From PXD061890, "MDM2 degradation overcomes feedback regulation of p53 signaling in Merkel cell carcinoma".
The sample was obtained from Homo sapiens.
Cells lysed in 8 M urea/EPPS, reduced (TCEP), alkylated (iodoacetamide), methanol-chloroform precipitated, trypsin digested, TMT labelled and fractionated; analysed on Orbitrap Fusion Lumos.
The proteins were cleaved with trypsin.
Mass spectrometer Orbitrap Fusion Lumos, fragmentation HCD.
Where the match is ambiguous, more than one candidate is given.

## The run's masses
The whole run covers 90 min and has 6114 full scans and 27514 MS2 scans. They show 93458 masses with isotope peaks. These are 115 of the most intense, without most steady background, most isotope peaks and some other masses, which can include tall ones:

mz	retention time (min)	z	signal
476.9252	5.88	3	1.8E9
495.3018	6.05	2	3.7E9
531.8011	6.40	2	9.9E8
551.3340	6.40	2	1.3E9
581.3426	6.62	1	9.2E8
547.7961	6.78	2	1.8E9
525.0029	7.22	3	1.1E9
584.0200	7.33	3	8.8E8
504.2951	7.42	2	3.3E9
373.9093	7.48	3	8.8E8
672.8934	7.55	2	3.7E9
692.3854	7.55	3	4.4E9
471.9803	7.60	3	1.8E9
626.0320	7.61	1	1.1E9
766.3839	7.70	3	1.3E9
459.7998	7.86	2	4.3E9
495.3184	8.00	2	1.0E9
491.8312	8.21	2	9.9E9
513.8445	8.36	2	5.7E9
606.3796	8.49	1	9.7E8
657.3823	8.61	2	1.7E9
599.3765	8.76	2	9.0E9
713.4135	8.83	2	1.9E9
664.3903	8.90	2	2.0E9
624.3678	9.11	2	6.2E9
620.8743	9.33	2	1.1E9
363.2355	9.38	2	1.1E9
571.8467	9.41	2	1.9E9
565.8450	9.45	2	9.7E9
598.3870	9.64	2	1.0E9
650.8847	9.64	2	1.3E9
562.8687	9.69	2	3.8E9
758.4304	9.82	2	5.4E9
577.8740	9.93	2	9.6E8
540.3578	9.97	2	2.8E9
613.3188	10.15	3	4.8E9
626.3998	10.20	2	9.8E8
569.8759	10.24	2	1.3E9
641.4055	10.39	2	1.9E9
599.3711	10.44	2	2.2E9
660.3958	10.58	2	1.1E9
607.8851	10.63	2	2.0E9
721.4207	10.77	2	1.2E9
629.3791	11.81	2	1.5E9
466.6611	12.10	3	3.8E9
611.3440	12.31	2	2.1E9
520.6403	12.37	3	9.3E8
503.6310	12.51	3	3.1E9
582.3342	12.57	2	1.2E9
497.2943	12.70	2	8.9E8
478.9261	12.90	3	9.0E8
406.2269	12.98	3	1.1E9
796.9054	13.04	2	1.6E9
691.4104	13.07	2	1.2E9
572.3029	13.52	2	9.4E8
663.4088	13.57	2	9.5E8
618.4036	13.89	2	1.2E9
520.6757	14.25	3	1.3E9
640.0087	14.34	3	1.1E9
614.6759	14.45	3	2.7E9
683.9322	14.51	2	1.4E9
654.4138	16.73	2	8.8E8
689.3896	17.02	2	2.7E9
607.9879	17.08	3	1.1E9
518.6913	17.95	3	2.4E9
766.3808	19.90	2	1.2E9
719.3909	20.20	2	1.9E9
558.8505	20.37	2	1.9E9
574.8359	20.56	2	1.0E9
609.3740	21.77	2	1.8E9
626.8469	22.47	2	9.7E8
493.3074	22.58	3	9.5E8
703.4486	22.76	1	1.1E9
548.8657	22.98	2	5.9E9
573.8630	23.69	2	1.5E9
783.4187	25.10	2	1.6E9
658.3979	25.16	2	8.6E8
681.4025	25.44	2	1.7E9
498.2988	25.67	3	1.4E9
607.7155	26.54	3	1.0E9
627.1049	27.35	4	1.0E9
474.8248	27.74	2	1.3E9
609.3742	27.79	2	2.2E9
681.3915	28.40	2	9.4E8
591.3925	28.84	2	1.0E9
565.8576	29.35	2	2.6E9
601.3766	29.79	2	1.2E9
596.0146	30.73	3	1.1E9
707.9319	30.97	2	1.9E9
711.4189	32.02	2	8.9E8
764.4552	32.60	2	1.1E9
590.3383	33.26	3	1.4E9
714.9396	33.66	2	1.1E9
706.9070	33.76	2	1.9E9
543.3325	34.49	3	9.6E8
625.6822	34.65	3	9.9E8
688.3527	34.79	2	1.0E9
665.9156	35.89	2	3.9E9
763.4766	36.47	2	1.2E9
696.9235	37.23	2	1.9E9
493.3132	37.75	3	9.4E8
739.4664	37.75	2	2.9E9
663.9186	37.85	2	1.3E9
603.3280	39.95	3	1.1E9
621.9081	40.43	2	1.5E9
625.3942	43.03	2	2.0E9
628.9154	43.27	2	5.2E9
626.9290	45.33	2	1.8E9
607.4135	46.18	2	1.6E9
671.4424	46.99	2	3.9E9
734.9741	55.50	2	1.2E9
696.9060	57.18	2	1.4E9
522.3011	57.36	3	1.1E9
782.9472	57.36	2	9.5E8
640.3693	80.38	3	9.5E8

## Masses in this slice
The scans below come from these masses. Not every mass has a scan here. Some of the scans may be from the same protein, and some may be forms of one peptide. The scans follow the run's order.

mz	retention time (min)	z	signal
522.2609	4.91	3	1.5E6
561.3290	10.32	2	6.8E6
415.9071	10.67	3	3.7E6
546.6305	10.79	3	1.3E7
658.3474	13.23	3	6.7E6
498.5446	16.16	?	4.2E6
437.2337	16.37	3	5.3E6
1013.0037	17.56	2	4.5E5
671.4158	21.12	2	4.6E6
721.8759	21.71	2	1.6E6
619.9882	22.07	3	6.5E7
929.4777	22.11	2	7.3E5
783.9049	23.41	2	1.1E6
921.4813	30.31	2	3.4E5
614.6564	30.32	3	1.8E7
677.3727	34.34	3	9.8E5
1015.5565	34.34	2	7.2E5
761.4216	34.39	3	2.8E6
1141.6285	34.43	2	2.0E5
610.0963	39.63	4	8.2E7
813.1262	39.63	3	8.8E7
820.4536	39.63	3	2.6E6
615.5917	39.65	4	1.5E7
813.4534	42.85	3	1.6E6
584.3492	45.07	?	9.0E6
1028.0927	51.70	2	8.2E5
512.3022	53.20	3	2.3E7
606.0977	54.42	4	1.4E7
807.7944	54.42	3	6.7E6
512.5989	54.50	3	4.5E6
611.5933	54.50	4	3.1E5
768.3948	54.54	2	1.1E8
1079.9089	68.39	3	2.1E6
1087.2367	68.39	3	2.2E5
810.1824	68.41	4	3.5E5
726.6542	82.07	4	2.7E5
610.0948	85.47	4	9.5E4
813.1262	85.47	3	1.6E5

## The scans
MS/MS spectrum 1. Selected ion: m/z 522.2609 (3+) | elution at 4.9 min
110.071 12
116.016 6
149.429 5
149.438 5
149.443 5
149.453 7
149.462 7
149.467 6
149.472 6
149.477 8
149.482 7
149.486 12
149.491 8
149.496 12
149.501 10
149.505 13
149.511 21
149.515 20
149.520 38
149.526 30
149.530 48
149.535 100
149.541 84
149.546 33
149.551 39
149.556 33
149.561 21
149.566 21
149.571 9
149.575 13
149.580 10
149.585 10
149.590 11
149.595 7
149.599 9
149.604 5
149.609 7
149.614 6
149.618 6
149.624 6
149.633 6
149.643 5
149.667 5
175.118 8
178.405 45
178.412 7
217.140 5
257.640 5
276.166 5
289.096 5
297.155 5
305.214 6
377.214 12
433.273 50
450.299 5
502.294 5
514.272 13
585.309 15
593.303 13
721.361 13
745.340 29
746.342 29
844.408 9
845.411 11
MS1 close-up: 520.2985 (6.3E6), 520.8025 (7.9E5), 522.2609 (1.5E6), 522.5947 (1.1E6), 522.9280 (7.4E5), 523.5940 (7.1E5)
Fragment assignments: 433.273 is b1+; 745.340 is y6+; 585.309 is y5+; 721.361 is b3+; 514.272 is y4+; 593.303 is b2+; 377.214 is y3+; 110.071 is Imm-H; 844.408 is y7+; 175.118 is y1+; 305.214 is whole tag; 257.640 is y4++; 276.166 is y2+
Proposed sequence: (tmtpro)-QC(cam)QVC(cam)AHTTR
Match confidence: 99%
Other candidates: nothing close
Protein: DNA replication licensing factor MCM4 (MCM4, P33991)

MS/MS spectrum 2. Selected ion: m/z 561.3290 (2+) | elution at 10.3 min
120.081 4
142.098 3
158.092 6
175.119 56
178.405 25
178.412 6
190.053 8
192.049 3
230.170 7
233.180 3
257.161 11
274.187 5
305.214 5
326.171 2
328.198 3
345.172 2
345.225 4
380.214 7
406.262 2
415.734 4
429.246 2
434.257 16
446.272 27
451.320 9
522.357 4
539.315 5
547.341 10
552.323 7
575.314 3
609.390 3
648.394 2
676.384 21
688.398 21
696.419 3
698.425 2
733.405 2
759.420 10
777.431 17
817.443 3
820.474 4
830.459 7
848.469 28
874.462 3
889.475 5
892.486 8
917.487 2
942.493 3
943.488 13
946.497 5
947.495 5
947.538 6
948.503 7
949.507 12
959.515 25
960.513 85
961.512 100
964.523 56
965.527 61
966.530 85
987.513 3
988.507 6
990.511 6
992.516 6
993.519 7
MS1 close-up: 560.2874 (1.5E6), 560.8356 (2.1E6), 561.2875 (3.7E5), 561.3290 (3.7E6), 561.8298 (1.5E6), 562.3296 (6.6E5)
Fragment assignments: 175.119 is y1+; 848.469 is b5+; 446.272 is y4+; 688.398 is y6+; 676.384 is b3+; 777.431 is b4+; 434.257 is b1+; 257.161 is y2-NH3+; 759.420 is b4-H2O+; 547.341 is b2+; 552.323 is precursor-H2O++; 830.459 is b5-H2O+; 158.092 is y1-NH3+; 947.538 is b6+; 305.214 is whole tag; 274.187 is y2+; 345.225 is y3+; 820.474 is a5+; 328.198 is y3-NH3+; 575.314 is y5+; 406.262 is a1+; 429.246 is y4-NH3+; 648.394 is a3+
Proposed sequence: (tmtpro)-ELETAVR
Match confidence: 75%
Other candidates: nothing close

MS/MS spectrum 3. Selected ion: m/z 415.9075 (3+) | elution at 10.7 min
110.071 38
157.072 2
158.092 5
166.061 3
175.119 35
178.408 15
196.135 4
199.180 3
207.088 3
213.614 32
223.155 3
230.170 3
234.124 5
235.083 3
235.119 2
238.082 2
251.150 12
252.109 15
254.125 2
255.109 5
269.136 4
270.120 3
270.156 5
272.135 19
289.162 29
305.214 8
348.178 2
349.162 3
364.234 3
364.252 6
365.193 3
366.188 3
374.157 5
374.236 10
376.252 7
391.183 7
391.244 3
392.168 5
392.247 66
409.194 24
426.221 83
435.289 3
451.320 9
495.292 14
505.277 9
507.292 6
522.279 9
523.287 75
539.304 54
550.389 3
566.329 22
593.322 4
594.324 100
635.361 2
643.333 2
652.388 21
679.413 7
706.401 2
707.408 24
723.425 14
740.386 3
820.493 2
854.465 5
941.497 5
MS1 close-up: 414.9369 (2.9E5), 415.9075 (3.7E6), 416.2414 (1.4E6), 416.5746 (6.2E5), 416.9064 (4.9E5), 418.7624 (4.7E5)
Fragment assignments: 594.324 is b3+; 426.221 is y3+; 523.287 is b2+; 392.247 is b1+; 539.304 is y4+; 110.071 is Imm-H; 175.119 is y1+; 213.614 is y3++; 289.162 is y2+; 409.194 is y3-NH3+; 707.408 is b4+; 566.329 is a3+; 652.388 is y5+; 272.135 is y2-NH3+; 252.109 is HN internal; 495.292 is a2+; 723.425 is y6+; 251.150 is IH internal; 505.277 is b2-H2O+; 522.279 is y4-NH3+; 305.214 is whole tag; 679.413 is a4+; 364.252 is a1+; 854.465 is y7+; 270.156 is y4++; 158.092 is y1-NH3+; 364.234 is LIH internal; 223.155 is IH-CO internal; 365.193 is IHN internal; 635.361 is y5-NH3+; 706.401 is y6-NH3+; 820.493 is b5+
Proposed sequence: (tmtpro)-SMALIHNR
Match confidence: 99%
Other candidates: nothing close
Protein: DNA replication licensing factor MCM4 (MCM4, P33991)

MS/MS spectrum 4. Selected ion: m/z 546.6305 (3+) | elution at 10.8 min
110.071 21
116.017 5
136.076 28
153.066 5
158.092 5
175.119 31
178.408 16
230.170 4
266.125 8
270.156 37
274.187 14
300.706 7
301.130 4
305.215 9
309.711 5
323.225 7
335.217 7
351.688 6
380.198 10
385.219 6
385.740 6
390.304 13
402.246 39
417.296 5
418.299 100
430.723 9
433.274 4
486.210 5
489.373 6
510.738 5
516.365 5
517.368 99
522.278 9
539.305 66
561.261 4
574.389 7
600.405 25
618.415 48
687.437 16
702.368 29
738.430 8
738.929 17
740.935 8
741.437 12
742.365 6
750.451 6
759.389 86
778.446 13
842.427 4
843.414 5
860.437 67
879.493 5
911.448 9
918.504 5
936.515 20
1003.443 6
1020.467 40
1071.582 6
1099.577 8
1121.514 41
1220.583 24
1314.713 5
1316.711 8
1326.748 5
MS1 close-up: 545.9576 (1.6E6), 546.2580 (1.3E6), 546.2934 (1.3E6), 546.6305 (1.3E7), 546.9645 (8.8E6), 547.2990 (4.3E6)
Fragment assignments: 418.299 is b1+; 517.368 is b2+; 759.389 is y6+; 860.437 is y7+; 539.305 is y4+; 618.415 is b3+; 1121.514 is y9+; 1020.467 is y8+; 402.246 is y3+; 270.156 is y4++; 175.119 is y1+; 702.368 is y5+; 136.076 is Imm-Y; 600.405 is b3-H2O+; 1220.583 is y10+; 110.071 is Imm-H; 936.515 is b6+; 274.187 is y2+; 778.446 is b4+; 390.304 is a1+; 380.198 is y6++; 430.723 is y7++; 305.215 is whole tag; 522.278 is y4-NH3+; 1099.577 is b7+; 266.125 is HQ internal; 351.688 is y5++; 750.451 is a4+; 1003.443 is y8-NH3+; 1071.582 is a7+; 385.219 is y3-NH3+; 742.365 is y6-NH3+; 489.373 is a2+; 879.493 is b5+; 510.738 is y8++; 486.210 is GYHQ internal; 158.092 is y1-NH3+; 843.414 is y7-NH3+; 918.504 is b6-H2O+; 301.130 is YH internal; 842.427 is y7-H2O+; 561.261 is y9++
Proposed sequence: (tmtpro)-LVTC(cam)TGYHQVR
Match confidence: 99%
Other candidates: nothing close
Protein: WD repeat-containing protein 74 (WDR74, Q6RFH5)

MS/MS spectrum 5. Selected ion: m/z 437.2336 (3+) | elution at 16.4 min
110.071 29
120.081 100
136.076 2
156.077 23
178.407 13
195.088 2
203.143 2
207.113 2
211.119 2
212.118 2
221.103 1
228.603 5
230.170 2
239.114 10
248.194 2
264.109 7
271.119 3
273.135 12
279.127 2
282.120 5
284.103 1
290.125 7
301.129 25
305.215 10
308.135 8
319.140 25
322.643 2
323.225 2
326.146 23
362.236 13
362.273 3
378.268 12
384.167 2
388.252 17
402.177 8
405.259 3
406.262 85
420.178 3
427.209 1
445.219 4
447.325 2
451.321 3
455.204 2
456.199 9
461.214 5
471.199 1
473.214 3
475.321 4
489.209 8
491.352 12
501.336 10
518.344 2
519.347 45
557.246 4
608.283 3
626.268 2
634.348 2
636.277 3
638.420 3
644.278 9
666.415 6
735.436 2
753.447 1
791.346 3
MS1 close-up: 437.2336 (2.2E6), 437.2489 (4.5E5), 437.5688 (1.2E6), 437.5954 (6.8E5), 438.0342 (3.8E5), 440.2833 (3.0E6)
Fragment assignments: 120.081 is Imm-F; 406.262 is b1+; 519.347 is b2+; 110.071 is Imm-H; 319.140 is y2+; 301.129 is y2-H2O+; 326.146 is STH internal; 156.077 is y1+; 378.268 is a1+; 491.352 is a2+; 239.114 is TH internal; 305.215 is whole tag; 501.336 is b2-H2O+; 644.278 is y5+; 456.199 is y3+; 308.135 is STH-H2O internal; 489.209 is STHY internal; 402.177 is THY internal; 666.415 is b3+; 228.603 is y3++; 557.246 is y4+; 473.214 is FSTH internal; 638.420 is a3+; 791.346 is y6+; 735.436 is b4-H2O+; 279.127 is y4++; 384.167 is THY-H2O internal; 136.076 is Imm-Y; 322.643 is y5++; 626.268 is y5-H2O+; 211.119 is TH-CO internal; 221.103 is TH-H2O internal; 753.447 is b4+
Proposed sequence: (tmtpro)-TLFSTHYH
Match confidence: 99%
Other candidates: nothing close
Protein: DNA mismatch repair protein Msh6 (MSH6, P52701)

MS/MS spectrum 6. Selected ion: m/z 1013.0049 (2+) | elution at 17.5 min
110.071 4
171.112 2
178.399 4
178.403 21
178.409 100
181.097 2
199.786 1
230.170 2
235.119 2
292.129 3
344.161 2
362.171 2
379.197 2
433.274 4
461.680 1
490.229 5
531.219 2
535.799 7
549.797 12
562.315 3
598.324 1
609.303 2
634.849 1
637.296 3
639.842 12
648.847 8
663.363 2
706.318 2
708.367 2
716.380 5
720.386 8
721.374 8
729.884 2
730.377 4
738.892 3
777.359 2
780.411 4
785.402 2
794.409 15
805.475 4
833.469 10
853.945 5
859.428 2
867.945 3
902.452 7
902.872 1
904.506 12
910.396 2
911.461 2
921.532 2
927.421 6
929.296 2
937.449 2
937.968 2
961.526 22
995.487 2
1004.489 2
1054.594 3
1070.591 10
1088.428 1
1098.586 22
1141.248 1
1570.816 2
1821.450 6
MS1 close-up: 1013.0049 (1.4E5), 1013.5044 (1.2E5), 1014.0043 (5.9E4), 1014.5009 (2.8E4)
Fragment assignments: 1098.586 is b8+; 961.526 is b7+; 794.409 is b12++; 639.842 is b10-H2O++; 904.506 is b6+; 549.797 is b8++; 833.469 is b5+; 1070.591 is a8+; 721.374 is b11-H2O++; 720.386 is b4+; 648.847 is b10++; 902.452 is b14-H2O++; 927.421 is y8+; 490.229 is PTYQ internal; 730.377 is b11++; 110.071 is Imm-H; 433.274 is b1+; 805.475 is a5+; 562.315 is b2+; 867.945 is b13++; 292.129 is YQ internal; 637.296 is PTYQF internal; 1004.489 is precursor-NH3++; 663.363 is b3+; 911.461 is b14++; 362.171 is PTY internal; 859.428 is b13-NH3++; 235.119 is HP internal; 344.161 is PTY-H2O internal; 910.396 is y8-NH3+; 937.968 is b15-H2O++; 785.402 is b12-H2O++; 171.112 is GI internal; 598.324 is b9++
Proposed sequence: (tmtpro)-QETGIAGHPTYQFSAN
Match confidence: 99%
Other candidates: nothing close
Protein: Dual specificity tyrosine-phosphorylation-regulated kinase 1A (DYRK1A, Q13627)

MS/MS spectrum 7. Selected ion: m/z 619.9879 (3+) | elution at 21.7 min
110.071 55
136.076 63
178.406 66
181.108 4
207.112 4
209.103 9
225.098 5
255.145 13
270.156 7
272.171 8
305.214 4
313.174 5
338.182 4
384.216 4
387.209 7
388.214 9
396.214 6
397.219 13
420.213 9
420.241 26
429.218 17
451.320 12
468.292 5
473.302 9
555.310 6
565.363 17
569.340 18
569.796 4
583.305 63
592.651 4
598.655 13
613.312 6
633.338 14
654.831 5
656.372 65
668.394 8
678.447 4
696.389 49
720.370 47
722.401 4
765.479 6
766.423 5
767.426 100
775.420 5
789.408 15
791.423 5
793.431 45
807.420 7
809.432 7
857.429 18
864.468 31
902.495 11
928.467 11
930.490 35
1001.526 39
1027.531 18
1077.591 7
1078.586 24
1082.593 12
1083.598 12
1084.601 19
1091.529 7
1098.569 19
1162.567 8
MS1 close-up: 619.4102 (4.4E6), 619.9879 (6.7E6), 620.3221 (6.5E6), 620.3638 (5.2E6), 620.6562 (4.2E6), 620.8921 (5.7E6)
Fragment assignments: 767.426 is b4+; 656.372 is y6-CH4SO+; 583.305 is b2+; 136.076 is Imm-Y; 110.071 is Imm-H; 696.389 is b3+; 720.370 is y6+; 793.431 is y7-CH4SO+; 1001.526 is b6+; 930.490 is b5+; 864.468 is y8-CH4SO+; 420.241 is b1+; 1098.569 is y10-CH4SO+; 857.429 is y7+; 1027.531 is y9-CH4SO+; 569.340 is y5-CH4SO+; 429.218 is y7++; 633.338 is y5+; 598.655 is precursor-CH4SO+++; 397.219 is y7-CH4SO++; 255.145 is y2-NH3+; 902.495 is a5+; 928.467 is y8+; 420.213 is y7-H2O++; 209.103 is AH internal; 272.171 is y2+; 1162.567 is y10+; 668.394 is a3+; 1091.529 is y9+; 613.312 is b8++; 555.310 is a2+; 225.098 is HS internal; 468.292 is y4-CH4SO+; 654.831 is b9-H2O++; 305.214 is whole tag; 569.796 is b7++; 181.108 is AH-CO internal
Proposed sequence: (tmtpro)-DYIAYAHSTIM(ox)PR
Match confidence: 99%
Other candidates: nothing close
Protein: DNA replication licensing factor MCM4 (MCM4, P33991)

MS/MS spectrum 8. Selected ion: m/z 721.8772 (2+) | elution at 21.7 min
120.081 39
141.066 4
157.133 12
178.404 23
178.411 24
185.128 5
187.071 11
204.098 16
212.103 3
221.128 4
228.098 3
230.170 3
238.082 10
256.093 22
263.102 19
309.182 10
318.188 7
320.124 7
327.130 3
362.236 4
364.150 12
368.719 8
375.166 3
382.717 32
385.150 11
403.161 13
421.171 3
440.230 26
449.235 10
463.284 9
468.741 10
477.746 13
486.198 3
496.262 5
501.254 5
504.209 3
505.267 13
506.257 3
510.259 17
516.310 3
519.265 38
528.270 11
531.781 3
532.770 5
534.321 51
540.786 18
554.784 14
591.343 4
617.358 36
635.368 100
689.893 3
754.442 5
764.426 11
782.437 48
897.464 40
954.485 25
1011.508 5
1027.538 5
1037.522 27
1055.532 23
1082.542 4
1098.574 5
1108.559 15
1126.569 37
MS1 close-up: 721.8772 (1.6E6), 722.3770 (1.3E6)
Fragment assignments: 635.368 is b4+; 534.321 is b3+; 782.437 is b5+; 897.464 is b6+; 120.081 is Imm-F; 1126.569 is b9+; 617.358 is b4-H2O+; 1037.522 is b8-H2O+; 954.485 is b7+; 1055.532 is b8+; 263.102 is FD internal; 204.098 is y2+; 1108.559 is b9-H2O+; 364.150 is TFD internal; 157.133 is AI-CO internal; 187.071 is y2-NH3+; 764.426 is b5-H2O+; 463.284 is b2+; 320.124 is FDG internal; 1027.538 is a8+; 1098.574 is a9+; 185.128 is AI internal; 754.442 is a5+; 362.236 is b1+; 516.310 is b3-H2O+; 421.171 is TFDG internal
Proposed sequence: (tmtpro)-GTATFDGTAIAN
Match confidence: 99%
Other candidates: nothing close
Protein: DNA mismatch repair protein Msh6 (MSH6, P52701)

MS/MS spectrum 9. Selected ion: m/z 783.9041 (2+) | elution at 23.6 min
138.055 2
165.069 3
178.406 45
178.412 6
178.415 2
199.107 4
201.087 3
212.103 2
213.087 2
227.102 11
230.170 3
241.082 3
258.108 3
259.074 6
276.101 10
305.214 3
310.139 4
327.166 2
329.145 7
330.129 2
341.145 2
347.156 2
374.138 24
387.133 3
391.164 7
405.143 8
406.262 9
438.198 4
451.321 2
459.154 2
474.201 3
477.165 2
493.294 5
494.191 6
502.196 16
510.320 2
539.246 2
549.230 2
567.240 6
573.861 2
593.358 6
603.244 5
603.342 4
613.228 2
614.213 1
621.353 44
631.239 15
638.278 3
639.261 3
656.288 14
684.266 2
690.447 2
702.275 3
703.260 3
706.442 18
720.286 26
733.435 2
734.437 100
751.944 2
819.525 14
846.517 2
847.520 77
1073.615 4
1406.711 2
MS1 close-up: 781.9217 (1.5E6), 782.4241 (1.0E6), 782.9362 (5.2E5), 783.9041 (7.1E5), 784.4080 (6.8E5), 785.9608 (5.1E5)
Fragment assignments: 734.437 is b4+; 847.520 is b5+; 621.353 is b3+; 720.286 is y6+; 374.138 is PEM(ox) internal; 706.442 is a4+; 502.196 is PEM(ox)Q internal; 631.239 is PEM(ox)QE internal; 656.288 is y6-CH4SO+; 819.525 is a5+; 227.102 is PE internal; 276.101 is M(ox)Q internal; 406.262 is b1+; 405.143 is EM(ox)Q internal; 329.145 is y3-H2O+; 494.191 is y4+; 593.358 is a3+; 493.294 is b2+; 199.107 is PE-CO internal; 603.342 is b3-H2O+; 1073.615 is b7+; 201.087 is y2-H2O+; 387.133 is EM(ox)Q-H2O internal; 258.108 is QE internal; 703.260 is y6-NH3+; 305.214 is whole tag; 702.275 is y6-H2O+; 347.156 is y3+; 477.165 is y4-NH3+; 330.129 is y3-NH3+
Proposed sequence: (tmtpro)-TSQLIPEM(ox)QEA
Match confidence: 99%
Other candidates: nothing close
Protein: DNA replication licensing factor MCM4 (MCM4, P33991)

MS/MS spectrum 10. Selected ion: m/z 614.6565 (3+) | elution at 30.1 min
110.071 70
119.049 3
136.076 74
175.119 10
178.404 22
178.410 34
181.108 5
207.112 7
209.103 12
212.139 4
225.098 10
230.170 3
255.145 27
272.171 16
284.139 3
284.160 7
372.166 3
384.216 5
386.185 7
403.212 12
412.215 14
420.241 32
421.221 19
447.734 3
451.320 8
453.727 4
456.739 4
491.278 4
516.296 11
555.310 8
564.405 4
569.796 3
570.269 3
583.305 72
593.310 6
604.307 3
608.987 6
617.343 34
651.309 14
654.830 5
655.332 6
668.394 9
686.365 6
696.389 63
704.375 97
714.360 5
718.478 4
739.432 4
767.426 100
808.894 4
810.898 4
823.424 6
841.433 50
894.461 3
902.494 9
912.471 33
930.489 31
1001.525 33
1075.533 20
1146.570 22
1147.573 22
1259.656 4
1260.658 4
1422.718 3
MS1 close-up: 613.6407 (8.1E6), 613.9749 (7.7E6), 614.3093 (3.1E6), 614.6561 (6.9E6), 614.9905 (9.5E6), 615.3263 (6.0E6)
Against scan 7, the neutral mass is about 15.99 Da lighter. Recurring here: that scan's b1+, b2+, b3+, b4+, b5+, b6+, b7++ and y2+. Moved by the same mass, divided by the ion's charge: scan 7's y5+ to 617.343, y6+ to 704.375, y7+ to 841.433, y7++ to 421.221, y8+ to 912.471.
Fragment assignments: 767.426 is b4+; 704.375 is y6+; 136.076 is Imm-Y; 583.305 is b2+; 110.071 is Imm-H; 696.389 is b3+; 841.433 is y7+; 617.343 is y5+; 912.471 is y8+; 1001.525 is b6+; 420.241 is b1+; 930.489 is b5+; 255.145 is y2-NH3+; 1147.573 is y10+ 13C; 1146.570 is y10+; 1075.533 is y9+; 421.221 is y7++; 272.171 is y2+; 412.215 is y7-H2O++; 403.212 is y3+; 209.103 is AH internal; 516.296 is y4+; 225.098 is HS internal; 175.119 is y1+; 668.394 is a3+; 902.494 is a5+; 555.310 is a2+; 386.185 is y3-NH3+; 686.365 is y6-H2O+; 823.424 is y7-H2O+; 655.332 is b9-H2O++ 13C; 181.108 is AH-CO internal; 654.830 is b9-H2O++; 1260.658 is y11+ 13C; 739.432 is a4+; 1259.656 is y11+; 456.739 is y8++; 569.796 is b7++; 372.166 is YAH internal; 894.461 is y8-H2O+; 447.734 is y8-H2O++; 604.307 is b8-H2O++; 1422.718 is y12+
Proposed sequence: (tmtpro)-DYIAYAHSTIMPR
Match confidence: 99%
Other candidates: nothing close
Protein: DNA replication licensing factor MCM4 (MCM4, P33991)

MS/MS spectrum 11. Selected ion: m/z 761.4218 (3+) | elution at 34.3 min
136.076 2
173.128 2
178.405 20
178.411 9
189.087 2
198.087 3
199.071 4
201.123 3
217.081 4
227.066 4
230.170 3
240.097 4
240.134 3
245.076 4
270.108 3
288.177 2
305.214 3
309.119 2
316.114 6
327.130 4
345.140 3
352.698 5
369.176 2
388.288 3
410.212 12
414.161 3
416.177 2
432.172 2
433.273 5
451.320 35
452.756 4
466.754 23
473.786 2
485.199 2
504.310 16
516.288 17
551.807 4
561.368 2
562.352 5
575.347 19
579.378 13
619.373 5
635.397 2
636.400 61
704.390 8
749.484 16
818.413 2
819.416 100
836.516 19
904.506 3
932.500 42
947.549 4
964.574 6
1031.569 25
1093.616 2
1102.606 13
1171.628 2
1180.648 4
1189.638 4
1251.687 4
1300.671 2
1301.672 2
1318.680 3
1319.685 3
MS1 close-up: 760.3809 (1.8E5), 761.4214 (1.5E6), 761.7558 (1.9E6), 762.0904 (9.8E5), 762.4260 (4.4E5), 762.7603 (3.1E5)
Fragment assignments: 819.416 is b6+; 636.400 is y3+; 932.500 is b7+; 451.320 is y1+; 1031.569 is b8+; 575.347 is b4+; 836.516 is y5+; 504.310 is b3+; 749.484 is y4+; 1102.606 is b9+; 579.378 is y2+; 704.390 is b5+; 316.114 is AED internal; 964.574 is y6+; 619.373 is y3-NH3+; 562.352 is y2-NH3+; 433.273 is b2+; 245.076 is ED internal; 199.071 is SE-H2O internal; 1180.648 is y8+; 947.549 is y6-NH3+; 227.066 is ED-H2O internal; 327.130 is SEQ-H2O internal; 217.081 is SE internal; 1189.638 is b10+; 1251.687 is y9+; 345.140 is SEQ internal; 305.214 is whole tag; 904.506 is a7+; 1319.685 is b11+ 13C; 201.123 is SL internal; 1318.680 is b11+; 1171.628 is b10-H2O+; 173.128 is SL-CO internal; 189.087 is SE-CO internal; 1093.616 is y7+; 1301.672 is b11-H2O+ 13C; 432.172 is SEQS internal; 416.177 is ASEQ internal; 473.786 is y6-H2O++; 1300.671 is b11-H2O+; 561.368 is y2-H2O+
Proposed sequence: (tmtpro)-GAAAEDIVASEQSLGQK(tmtpro)
Match confidence: 99%
Other candidates: nothing close
Protein: DNA replication licensing factor MCM4 (MCM4, P33991)

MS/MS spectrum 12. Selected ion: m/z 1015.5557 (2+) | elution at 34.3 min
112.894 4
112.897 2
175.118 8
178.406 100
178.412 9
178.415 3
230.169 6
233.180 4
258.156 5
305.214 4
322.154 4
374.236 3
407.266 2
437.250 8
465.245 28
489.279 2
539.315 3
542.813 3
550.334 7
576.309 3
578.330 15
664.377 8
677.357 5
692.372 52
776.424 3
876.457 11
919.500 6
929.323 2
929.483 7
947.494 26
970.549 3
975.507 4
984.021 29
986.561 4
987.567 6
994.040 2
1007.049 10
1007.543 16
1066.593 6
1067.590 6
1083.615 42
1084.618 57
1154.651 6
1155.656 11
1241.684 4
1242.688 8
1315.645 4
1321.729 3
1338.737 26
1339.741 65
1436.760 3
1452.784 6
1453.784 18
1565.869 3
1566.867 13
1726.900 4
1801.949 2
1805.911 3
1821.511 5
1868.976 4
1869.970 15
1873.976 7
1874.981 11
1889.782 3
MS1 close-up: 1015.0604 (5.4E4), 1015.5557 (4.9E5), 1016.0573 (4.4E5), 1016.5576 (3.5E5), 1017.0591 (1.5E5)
Fragment assignments: 692.372 is b3+; 1083.615 is y11+; 465.245 is b1+; 1338.737 is y14+; 947.494 is b6+; 1007.543 is precursor-NH3++ 13C; 578.330 is b2+; 876.457 is b5+; 1007.049 is precursor-NH3++; 664.377 is a3+; 437.250 is a1+; 175.118 is y1+; 550.334 is a2+; 929.483 is b6-H2O+; 919.500 is a6+; 1154.651 is y12+; 1452.784 is y15+; 1067.590 is y11-NH3+ 13C; 1066.593 is y11-NH3+; 677.357 is y7+; 986.561 is y10+; 305.214 is whole tag; 1241.684 is y13+; 1565.869 is y16+; 576.309 is y6+; 776.424 is y8+; 407.266 is PPLV internal; 489.279 is y5+
Proposed sequence: (tmtpro)-C(cam)LNPSAPPLVTSSGVAR
Match confidence: 99%
Other candidates: nothing close
Protein: Zinc finger CCHC domain-containing protein 14 (ZCCHC14, Q8WYQ9)

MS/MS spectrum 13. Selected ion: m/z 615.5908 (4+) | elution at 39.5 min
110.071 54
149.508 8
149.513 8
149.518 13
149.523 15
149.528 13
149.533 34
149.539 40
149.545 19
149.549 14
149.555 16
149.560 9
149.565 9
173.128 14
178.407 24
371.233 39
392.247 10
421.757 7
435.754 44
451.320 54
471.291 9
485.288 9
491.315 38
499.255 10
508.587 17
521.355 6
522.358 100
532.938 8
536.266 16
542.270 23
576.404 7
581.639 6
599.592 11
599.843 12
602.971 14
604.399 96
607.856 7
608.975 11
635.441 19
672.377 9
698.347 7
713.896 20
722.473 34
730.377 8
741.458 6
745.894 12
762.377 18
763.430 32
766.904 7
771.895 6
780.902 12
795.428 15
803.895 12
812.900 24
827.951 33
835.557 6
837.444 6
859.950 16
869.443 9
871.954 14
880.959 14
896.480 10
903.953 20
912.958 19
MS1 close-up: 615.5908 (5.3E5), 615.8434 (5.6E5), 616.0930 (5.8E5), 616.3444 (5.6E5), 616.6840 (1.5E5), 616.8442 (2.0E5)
Fragment assignments: 522.358 is y2+; 604.399 is b3+; 110.071 is Imm-H; 451.320 is y1+; 435.754 is b5++; 371.233 is b4++; 491.315 is b2+; 722.473 is y4+; 827.951 is y12-CH4SO++; 763.430 is y11-CH4SO++; 812.900 is b11++; 713.896 is y10-CH4SO++; 903.953 is b13-H2O++; 912.958 is b13++; 635.441 is y3+; 762.377 is b10++; 859.950 is y12++; 795.428 is y11++; 599.843 is precursor-CH4SO++++ 13C; 803.895 is b11-H2O++; 745.894 is y10++; 599.592 is precursor-CH4SO++++; 392.247 is b1+; 485.288 is b6++; 672.377 is y9++; 869.443 is b12++; 698.347 is b9++; 576.404 is a3+; 835.557 is y5+; 741.458 is b4+
Proposed sequence: (tmtpro)-SVLHEVM(ox)EQQTLSIAK(tmtpro), carrying a sodium ion in place of a proton (+21.982 Da) at an undetermined site
Match confidence: 90%
Other candidates: nothing close
Protein: DNA replication licensing factor MCM4 (MCM4, P33991)

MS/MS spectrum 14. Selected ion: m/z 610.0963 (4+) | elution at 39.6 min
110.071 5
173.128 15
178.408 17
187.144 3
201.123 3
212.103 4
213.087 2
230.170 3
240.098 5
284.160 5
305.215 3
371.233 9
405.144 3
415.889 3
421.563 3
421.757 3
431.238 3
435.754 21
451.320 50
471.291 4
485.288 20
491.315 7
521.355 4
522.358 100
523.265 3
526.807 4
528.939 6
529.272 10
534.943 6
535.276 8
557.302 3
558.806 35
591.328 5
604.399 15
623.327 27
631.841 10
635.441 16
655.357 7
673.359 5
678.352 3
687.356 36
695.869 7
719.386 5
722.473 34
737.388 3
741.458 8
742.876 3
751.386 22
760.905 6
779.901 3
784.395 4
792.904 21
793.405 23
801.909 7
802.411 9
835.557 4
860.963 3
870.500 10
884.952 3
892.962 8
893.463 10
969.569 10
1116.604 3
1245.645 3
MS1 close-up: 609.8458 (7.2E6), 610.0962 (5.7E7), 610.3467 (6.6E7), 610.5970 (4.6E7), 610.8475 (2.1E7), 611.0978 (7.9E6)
Against scan 13, this peptide measures about 21.98 Da lighter. Recurring here: that scan's b4++, b5++, b6++, y1+, y2+, y3+, y4+ and y5+. Moved by the same mass, divided by the ion's charge: scan 13's b9++ to 687.356, b10++ to 751.386, b11++ to 801.909.
Fragment assignments: 522.358 is y2+; 451.320 is y1+; 687.356 is b9++; 558.806 is b7++; 722.473 is y4+; 623.327 is b8++; 793.405 is b11-H2O++ 13C; 751.386 is b10++; 792.904 is b11-H2O++; 435.754 is b5++; 485.288 is b6++; 635.441 is y3+; 604.399 is b3+; 173.128 is LS-CO internal; 893.463 is b13-NH3++; 969.569 is b6+; 870.500 is b5+; 371.233 is b4++; 802.411 is b11++ 13C; 892.962 is b13-H2O++; 741.458 is b4+; 801.909 is b11++; 491.315 is b2+; 110.071 is Imm-H; 835.557 is y5+; 742.876 is b10-NH3++; 678.352 is b9-H2O++; 305.215 is whole tag; 405.144 is M(ox)EQ internal; 1245.645 is b8+; 201.123 is LS internal; 1116.604 is b7+
Proposed sequence: (tmtpro)-SVLHEVM(ox)EQQTLSIAK(tmtpro)
Match confidence: 99%
Other candidates: nothing close
Protein: DNA replication licensing factor MCM4 (MCM4, P33991)

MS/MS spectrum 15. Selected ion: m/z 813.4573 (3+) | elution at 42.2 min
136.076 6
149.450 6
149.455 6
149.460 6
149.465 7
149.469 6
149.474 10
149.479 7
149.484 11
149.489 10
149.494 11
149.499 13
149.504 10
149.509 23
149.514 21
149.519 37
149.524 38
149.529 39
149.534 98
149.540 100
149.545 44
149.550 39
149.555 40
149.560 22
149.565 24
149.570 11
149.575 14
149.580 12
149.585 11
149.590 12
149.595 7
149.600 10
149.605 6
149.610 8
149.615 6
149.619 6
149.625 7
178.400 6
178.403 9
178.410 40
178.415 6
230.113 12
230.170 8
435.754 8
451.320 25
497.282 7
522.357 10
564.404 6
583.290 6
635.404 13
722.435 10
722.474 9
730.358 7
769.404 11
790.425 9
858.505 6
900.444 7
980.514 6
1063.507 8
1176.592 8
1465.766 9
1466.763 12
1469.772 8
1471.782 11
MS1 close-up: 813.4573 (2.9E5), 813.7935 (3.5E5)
Fragment assignments: no assignments
Proposed sequence: not identified

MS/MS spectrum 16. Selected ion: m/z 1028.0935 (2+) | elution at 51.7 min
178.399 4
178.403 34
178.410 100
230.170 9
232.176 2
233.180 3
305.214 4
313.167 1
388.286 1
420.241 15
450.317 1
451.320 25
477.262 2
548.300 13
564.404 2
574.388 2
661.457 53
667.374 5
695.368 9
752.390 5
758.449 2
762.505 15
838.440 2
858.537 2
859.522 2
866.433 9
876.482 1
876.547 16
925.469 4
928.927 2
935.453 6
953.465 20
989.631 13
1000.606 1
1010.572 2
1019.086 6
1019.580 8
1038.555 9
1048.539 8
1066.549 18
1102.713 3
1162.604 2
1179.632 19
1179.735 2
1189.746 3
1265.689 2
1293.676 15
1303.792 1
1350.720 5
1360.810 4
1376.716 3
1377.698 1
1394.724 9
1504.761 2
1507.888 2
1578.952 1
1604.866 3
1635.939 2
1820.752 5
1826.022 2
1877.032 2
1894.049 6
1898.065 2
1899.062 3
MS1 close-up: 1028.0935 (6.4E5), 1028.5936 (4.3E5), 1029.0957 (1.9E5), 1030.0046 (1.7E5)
Fragment assignments: 661.457 is y3+; 451.320 is y1+; 953.465 is b6+; 1179.632 is b8+; 1066.549 is b7+; 876.547 is y5+; 1293.676 is b9+; 420.241 is b1+; 762.505 is y4+; 989.631 is y6+; 548.300 is b2+; 866.433 is b5+; 695.368 is b3+; 1394.724 is b10+; 1038.555 is a7+; 1019.580 is precursor-NH3++; 1048.539 is b7-H2O+; 935.453 is b6-H2O+; 1019.086 is precursor-H2O++; 667.374 is a3+; 752.390 is b4+; 305.214 is whole tag; 925.469 is a6+; 1360.810 is y10+; 1189.746 is y8+; 1376.716 is b10-H2O+; 1604.866 is b12+; 1102.713 is y7+; 859.522 is y5-NH3+; 1162.604 is b8-NH3+; 838.440 is a5+; 564.404 is y2+; 858.537 is y5-H2O+; 1507.888 is y11+; 1265.689 is a9+; 1635.939 is y12+; 1377.698 is b10-NH3+; 1303.792 is y9+
Proposed sequence: (tmtpro)-DQFGNSIINTPLK(tmtpro)
Match confidence: 99%
Other candidates: nothing close
Protein: Sentrin-specific protease 6 (SENP6, Q9GZR1)

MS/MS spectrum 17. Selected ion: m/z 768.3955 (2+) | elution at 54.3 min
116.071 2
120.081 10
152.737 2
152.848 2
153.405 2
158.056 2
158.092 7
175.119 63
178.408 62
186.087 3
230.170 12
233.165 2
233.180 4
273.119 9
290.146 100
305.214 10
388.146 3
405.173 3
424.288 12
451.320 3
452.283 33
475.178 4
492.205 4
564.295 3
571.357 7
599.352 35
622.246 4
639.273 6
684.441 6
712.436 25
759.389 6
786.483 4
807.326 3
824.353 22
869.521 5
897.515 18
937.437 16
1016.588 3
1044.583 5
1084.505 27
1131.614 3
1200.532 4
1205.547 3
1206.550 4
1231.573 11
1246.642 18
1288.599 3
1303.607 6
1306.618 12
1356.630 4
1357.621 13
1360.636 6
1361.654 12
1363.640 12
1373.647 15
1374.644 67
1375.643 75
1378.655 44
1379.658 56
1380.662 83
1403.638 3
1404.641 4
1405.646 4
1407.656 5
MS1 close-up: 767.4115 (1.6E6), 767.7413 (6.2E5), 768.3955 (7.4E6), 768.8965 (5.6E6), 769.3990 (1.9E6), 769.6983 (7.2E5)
Fragment assignments: 290.146 is y2+; 175.119 is y1+; 599.352 is b2+; 452.283 is b1+; 1084.505 is y9+; 712.436 is b3+; 824.353 is y7+; 1246.642 is b8+; 897.515 is b5+; 937.437 is y8+; 424.288 is a1+; 305.214 is whole tag; 120.081 is Imm-F; 273.119 is y2-NH3+; 571.357 is a2+; 158.092 is y1-NH3+; 684.441 is a3+; 639.273 is y5+; 759.389 is precursor-H2O++; 1044.583 is b6+; 869.521 is a5+; 492.205 is y4+; 475.178 is y4-NH3+; 622.246 is y5-NH3+; 388.146 is y3-NH3+; 807.326 is y7-NH3+; 1131.614 is b7+; 405.173 is y3+; 186.087 is GQ internal; 1016.588 is a6+
Proposed sequence: (tmtpro)-FFIGQFSDDR
Match confidence: 99%
Other candidates: nothing close
Protein: DNA mismatch repair protein Msh6 (MSH6, P52701)

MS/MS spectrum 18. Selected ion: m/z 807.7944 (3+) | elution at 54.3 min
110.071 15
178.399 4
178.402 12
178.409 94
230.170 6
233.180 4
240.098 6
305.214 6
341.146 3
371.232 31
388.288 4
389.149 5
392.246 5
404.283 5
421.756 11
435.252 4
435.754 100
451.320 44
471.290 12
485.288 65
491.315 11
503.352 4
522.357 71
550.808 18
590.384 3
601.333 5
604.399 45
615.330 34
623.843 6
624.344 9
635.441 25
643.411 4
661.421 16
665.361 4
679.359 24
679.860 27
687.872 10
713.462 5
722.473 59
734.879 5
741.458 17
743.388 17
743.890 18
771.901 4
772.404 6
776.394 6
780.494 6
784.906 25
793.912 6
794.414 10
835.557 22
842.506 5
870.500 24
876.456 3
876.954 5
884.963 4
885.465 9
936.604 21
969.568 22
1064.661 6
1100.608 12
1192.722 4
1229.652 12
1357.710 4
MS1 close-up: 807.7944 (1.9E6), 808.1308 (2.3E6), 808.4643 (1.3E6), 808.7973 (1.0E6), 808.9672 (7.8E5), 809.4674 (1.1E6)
Against scan 14, the neutral mass is about 15.99 Da lighter. Recurring here: that scan's b5++, b6+, b6++, y1+, y2+, y3+, y4+ and y5+. Shifted by that mass, divided by the ion's charge: scan 14's b7+ to 1100.608, b7++ to 550.808, b8+ to 1229.652, b8++ to 615.330, b9++ to 679.359.
Fragment assignments: 435.754 is b5++; 522.357 is y2+; 485.288 is b6++; 722.473 is y4+; 604.399 is b3+; 451.320 is y1+; 615.330 is b8++; 371.232 is b4++; 679.860 is b9++ 13C; 784.906 is b11-H2O++; 635.441 is y3+; 679.359 is b9++; 870.500 is b5+; 835.557 is y5+; 969.568 is b6+; 936.604 is y6+; 550.808 is b7++; 743.890 is b10++ 13C; 743.388 is b10++; 741.458 is b4+; 110.071 is Imm-H; 1229.652 is b8+; 1100.608 is b7+; 491.315 is b2+; 794.414 is b11++ 13C; 885.465 is b13-NH3++; 1064.661 is y7+; 305.214 is whole tag; 793.912 is b11++; 842.506 is a5+; 713.462 is a4+; 392.246 is b1+; 734.879 is b10-NH3++; 389.149 is MEQ internal; 884.963 is b13-H2O++; 1357.710 is b9+; 1192.722 is y8+
Proposed sequence: (tmtpro)-SVLHEVMEQQTLSIAK(tmtpro)
Match confidence: 99%
Other candidates: nothing close
Protein: DNA replication licensing factor MCM4 (MCM4, P33991)

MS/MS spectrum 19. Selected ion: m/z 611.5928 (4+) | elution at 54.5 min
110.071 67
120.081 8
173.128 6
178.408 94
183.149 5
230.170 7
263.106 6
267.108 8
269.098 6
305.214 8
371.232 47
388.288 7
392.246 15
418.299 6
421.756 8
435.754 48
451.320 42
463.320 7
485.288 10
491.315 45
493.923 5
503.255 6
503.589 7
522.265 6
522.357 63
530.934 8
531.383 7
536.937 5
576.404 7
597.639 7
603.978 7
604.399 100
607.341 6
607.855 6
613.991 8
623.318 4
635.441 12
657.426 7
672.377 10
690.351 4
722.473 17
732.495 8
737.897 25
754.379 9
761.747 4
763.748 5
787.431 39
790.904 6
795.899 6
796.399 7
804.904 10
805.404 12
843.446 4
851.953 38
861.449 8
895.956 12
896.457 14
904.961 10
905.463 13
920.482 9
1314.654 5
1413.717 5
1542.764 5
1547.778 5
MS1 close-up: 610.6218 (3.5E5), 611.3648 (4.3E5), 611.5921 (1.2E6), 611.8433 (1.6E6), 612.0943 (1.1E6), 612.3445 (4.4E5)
Compared with scan 13, the neutral mass is about 15.99 Da lighter. Recurring here: that scan's b4++, b5++, b6++, y1+, y2+, y3+, y4+ and y9++. Moved by the same mass, divided by the ion's charge: that scan's b9++ to 690.351, b10++ to 754.379, b11++ to 804.904, b12++ to 861.449, b13++ to 904.961.
Fragment assignments: 604.399 is b3+; 110.071 is Imm-H; 522.357 is y2+; 435.754 is b5++; 371.232 is b4++; 491.315 is b2+; 451.320 is y1+; 787.431 is y11++; 851.953 is y12++; 737.897 is y10++; 722.473 is y4+; 392.246 is b1+; 896.457 is b13-H2O++ 13C; 905.463 is b13++ 13C; 805.404 is b11++ 13C; 635.441 is y3+; 895.956 is b13-H2O++; 904.961 is b13++; 485.288 is b6++; 672.377 is y9++; 804.904 is b11++; 920.482 is y13++; 754.379 is b10++; 613.991 is y13+++; 267.108 is HE internal; 305.214 is whole tag; 861.449 is b12++; 576.404 is a3+; 796.399 is b11-H2O++ 13C; 463.320 is a2+; 795.899 is b11-H2O++; 607.341 is precursor-NH3++++; 843.446 is y12-NH3++; 690.351 is b9++
Proposed sequence: (tmtpro)-SVLHEVMEQQTLSIAK(tmtpro) with a sodium ion in place of a proton (+21.982 Da); the site is not settled
Match confidence: 90%
Other candidates: nothing close
Protein: DNA replication licensing factor MCM4 (MCM4, P33991)

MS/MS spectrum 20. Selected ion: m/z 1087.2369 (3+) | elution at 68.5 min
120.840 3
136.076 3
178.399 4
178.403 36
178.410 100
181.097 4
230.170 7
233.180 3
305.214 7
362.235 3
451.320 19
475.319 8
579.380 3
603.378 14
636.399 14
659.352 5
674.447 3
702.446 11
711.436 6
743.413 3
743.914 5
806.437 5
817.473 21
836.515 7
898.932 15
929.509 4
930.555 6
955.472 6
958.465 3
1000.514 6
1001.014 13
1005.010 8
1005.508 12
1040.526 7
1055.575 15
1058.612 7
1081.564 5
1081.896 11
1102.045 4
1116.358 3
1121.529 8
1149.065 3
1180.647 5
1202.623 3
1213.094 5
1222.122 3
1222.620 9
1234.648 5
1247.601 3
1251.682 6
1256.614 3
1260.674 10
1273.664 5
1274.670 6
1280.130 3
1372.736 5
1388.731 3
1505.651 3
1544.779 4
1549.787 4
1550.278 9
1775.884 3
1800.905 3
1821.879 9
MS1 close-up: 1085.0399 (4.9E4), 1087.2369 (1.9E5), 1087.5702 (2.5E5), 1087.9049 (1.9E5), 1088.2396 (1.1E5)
Fragment assignments: no assignments
Proposed sequence: unknown

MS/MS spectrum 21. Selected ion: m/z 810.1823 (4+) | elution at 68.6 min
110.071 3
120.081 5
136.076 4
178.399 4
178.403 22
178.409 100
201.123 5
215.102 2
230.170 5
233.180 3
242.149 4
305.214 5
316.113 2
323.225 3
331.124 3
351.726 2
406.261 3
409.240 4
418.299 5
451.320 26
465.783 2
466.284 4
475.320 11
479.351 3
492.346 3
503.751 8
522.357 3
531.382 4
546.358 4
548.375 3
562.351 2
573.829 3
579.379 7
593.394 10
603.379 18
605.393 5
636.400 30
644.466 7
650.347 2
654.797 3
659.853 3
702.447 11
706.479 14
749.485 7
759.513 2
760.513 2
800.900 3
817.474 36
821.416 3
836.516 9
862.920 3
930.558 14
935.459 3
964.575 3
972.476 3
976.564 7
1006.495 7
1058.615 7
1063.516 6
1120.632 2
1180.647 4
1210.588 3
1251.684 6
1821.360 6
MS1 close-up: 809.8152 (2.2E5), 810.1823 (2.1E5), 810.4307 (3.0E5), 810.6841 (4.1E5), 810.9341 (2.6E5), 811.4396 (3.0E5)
Compared with scan 11, the neutral mass is about 955.46 Da heavier. The peaks in common include that scan's y1+, y2+, y3+, y4+, y5+, y6+, y8+ and y9+.
Fragment assignments: 817.474 is b5+; 636.400 is y3+; 451.320 is y1+; 603.379 is b3+; 930.558 is b6+; 702.447 is b4+; 475.320 is b2+; 836.516 is y5+; 579.379 is y2+; 1058.615 is b7+; 749.485 is y4+; 1251.684 is y9+; 305.214 is whole tag; 1180.647 is y8+; 331.124 is QSD internal; 964.575 is y6+; 316.113 is AED internal; 562.351 is y2-NH3+
Proposed sequence: (tmtpro)-GLQVDLQSDGAAAEDIVASEQSLGQK(tmtpro)
Match confidence: 98%
Other candidates: nothing close
Protein: DNA replication licensing factor MCM4 (MCM4, P33991)

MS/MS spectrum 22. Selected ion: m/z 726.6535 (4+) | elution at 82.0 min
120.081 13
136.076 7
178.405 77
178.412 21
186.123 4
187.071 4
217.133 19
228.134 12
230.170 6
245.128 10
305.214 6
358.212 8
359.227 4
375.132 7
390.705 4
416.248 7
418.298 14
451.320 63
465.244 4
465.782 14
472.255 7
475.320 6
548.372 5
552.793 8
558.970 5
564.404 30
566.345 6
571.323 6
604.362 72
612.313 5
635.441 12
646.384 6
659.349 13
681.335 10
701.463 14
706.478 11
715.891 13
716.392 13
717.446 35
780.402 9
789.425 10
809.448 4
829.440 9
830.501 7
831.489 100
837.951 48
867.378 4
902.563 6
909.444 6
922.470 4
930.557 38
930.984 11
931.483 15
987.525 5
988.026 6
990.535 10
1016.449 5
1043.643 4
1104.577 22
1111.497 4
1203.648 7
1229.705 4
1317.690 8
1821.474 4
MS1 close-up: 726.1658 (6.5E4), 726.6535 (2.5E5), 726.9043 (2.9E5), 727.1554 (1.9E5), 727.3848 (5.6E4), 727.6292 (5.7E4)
Fragment assignments: 831.489 is b5+; 604.362 is b3+; 451.320 is y1+; 837.951 is y11++; 930.557 is b6+; 717.446 is b4+; 564.404 is y2+; 1104.577 is y6+; 217.133 is PF-CO internal; 931.483 is y13++ 13C; 418.298 is b1+; 701.463 is y3+; 716.392 is y9++ 13C; 659.349 is y8++; 715.891 is y9++; 120.081 is Imm-F; 228.134 is IN internal; 930.984 is y13++; 990.535 is y5+; 789.425 is y10++; 245.128 is PF internal; 829.440 is y19+++; 552.793 is y6++; 1317.690 is y8+; 358.212 is PFL internal; 830.501 is y4+; 1203.648 is y7+; 472.255 is PFLN internal; 988.026 is y14++ 13C; 571.323 is PFLNV internal; 305.214 is whole tag; 902.563 is a6+; 475.320 is b2+; 558.970 is y11+++; 987.525 is y14++; 1043.643 is b7+; 922.470 is y13-NH3++; 1229.705 is b9+; 187.071 is GE internal
Proposed sequence: (tmtpro)-LGEINVIGEPFLNVNC(cam)EHIK(tmtpro)
Match confidence: 99%
Other candidates: nothing close
Protein: DNA replication licensing factor MCM4 (MCM4, P33991)

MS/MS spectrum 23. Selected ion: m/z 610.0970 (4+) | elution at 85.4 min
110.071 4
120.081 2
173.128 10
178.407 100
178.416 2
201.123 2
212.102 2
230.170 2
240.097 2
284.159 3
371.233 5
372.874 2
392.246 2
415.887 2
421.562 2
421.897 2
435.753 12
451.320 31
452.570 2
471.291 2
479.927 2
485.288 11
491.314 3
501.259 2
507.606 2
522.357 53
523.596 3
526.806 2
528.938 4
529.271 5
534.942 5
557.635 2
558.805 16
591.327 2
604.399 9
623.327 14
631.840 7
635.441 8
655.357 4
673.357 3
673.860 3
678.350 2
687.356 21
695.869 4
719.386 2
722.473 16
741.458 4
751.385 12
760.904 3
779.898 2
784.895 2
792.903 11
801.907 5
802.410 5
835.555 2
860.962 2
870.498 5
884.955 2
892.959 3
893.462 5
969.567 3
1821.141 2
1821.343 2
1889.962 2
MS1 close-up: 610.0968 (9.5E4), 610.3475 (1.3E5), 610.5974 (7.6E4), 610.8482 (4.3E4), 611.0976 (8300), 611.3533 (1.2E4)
Same precursor as scan 14, but 46 min later. Recurring here: scan 14's b9++, b10++, b11++, y1+, y2+, y3+, y4+ and y5+.
Fragment assignments: 522.357 is y2+; 451.320 is y1+; 687.356 is b9++; 722.473 is y4+; 558.805 is b7++; 623.327 is b8++; 435.753 is b5++; 751.385 is b10++; 792.903 is b11-H2O++; 485.288 is b6++; 173.128 is LS-CO internal; 604.399 is b3+; 635.441 is y3+; 870.498 is b5+; 802.410 is b11++ 13C; 801.907 is b11++; 893.462 is b13-NH3++; 371.233 is b4++; 110.071 is Imm-H; 741.458 is b4+; 969.567 is b6+; 892.959 is b13-H2O++; 491.314 is b2+; 392.246 is b1+; 678.350 is b9-H2O++; 201.123 is LS internal; 835.555 is y5+
Proposed sequence: (tmtpro)-SVLHEVM(ox)EQQTLSIAK(tmtpro)
Match confidence: 99%
Other candidates: nothing close
Protein: DNA replication licensing factor MCM4 (MCM4, P33991)

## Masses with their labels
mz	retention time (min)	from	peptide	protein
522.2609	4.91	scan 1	(tmtpro)-QC(cam)QVC(cam)AHTTR	MCM4
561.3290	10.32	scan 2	(tmtpro)-ELETAVR (uncertain)	-
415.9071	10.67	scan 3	(tmtpro)-SMALIHNR	MCM4
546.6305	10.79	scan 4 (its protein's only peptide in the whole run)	(tmtpro)-LVTC(cam)TGYHQVR	WDR74 (rests on one peptide)
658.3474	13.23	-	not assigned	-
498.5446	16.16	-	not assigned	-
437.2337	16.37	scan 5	(tmtpro)-TLFSTHYH	MSH6
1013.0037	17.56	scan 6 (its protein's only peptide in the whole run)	(tmtpro)-QETGIAGHPTYQFSAN	DYRK1A (rests on one peptide)
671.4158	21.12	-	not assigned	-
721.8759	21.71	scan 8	(tmtpro)-GTATFDGTAIAN	MSH6
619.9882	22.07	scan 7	(tmtpro)-DYIAYAHSTIM(ox)PR	MCM4
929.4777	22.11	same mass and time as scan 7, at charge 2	(tmtpro)-DYIAYAHSTIM(ox)PR	MCM4
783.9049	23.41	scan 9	(tmtpro)-TSQLIPEM(ox)QEA	MCM4
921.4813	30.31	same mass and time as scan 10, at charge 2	(tmtpro)-DYIAYAHSTIMPR	MCM4
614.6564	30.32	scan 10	(tmtpro)-DYIAYAHSTIMPR	MCM4
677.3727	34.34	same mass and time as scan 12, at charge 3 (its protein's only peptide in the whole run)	(tmtpro)-C(cam)LNPSAPPLVTSSGVAR	ZCCHC14 (rests on one peptide)
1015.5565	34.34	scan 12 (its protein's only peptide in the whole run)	(tmtpro)-C(cam)LNPSAPPLVTSSGVAR	ZCCHC14 (rests on one peptide)
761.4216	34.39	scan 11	(tmtpro)-GAAAEDIVASEQSLGQK(tmtpro)	MCM4
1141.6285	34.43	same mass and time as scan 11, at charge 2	(tmtpro)-GAAAEDIVASEQSLGQK(tmtpro)	MCM4
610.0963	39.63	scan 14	(tmtpro)-SVLHEVM(ox)EQQTLSIAK(tmtpro)	MCM4
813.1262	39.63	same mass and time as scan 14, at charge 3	(tmtpro)-SVLHEVM(ox)EQQTLSIAK(tmtpro)	MCM4
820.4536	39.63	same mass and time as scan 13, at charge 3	(tmtpro)-SVLHEVM(ox)EQQTLSIAK(tmtpro) + a sodium ion in place of a proton (+21.982 Da) (site open)	MCM4
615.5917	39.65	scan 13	(tmtpro)-SVLHEVM(ox)EQQTLSIAK(tmtpro) and a sodium ion in place of a proton (+21.982 Da), position not fixed by the fragments	MCM4
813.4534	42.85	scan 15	not assigned	-
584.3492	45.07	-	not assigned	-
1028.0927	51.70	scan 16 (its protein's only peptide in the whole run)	(tmtpro)-DQFGNSIINTPLK(tmtpro)	SENP6 (rests on one peptide)
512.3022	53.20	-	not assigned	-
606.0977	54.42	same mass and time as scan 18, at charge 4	(tmtpro)-SVLHEVMEQQTLSIAK(tmtpro)	MCM4
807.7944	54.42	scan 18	(tmtpro)-SVLHEVMEQQTLSIAK(tmtpro)	MCM4
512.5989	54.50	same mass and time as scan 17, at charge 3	(tmtpro)-FFIGQFSDDR	MSH6
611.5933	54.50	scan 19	(tmtpro)-SVLHEVMEQQTLSIAK(tmtpro), carrying a sodium ion in place of a proton (+21.982 Da) at an undetermined site	MCM4
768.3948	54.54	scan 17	(tmtpro)-FFIGQFSDDR	MSH6
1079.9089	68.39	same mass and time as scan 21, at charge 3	(tmtpro)-GLQVDLQSDGAAAEDIVASEQSLGQK(tmtpro)	MCM4
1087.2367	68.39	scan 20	not assigned	-
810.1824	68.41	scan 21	(tmtpro)-GLQVDLQSDGAAAEDIVASEQSLGQK(tmtpro)	MCM4
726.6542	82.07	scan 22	(tmtpro)-LGEINVIGEPFLNVNC(cam)EHIK(tmtpro)	MCM4
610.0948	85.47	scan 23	(tmtpro)-SVLHEVM(ox)EQQTLSIAK(tmtpro)	MCM4
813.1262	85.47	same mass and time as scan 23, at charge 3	(tmtpro)-SVLHEVM(ox)EQQTLSIAK(tmtpro)	MCM4

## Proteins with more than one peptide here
- Scans 1, 3, 7, 9, 10, 11, 13, 14, 18, 19, 21, 22 and 23: 8 peptides of DNA replication licensing factor MCM4 (MCM4, P33991). These scans cover residues 124-149, 197-216, 292-302, 305-314, 336-343, 585-600 and 689-701 of its 863 residues.
- Scans 5, 8 and 17: 3 peptides of DNA mismatch repair protein Msh6 (MSH6, P52701). These scans cover residues 568-577, 1218-1229 and 1243-1250 of its 1360 residues.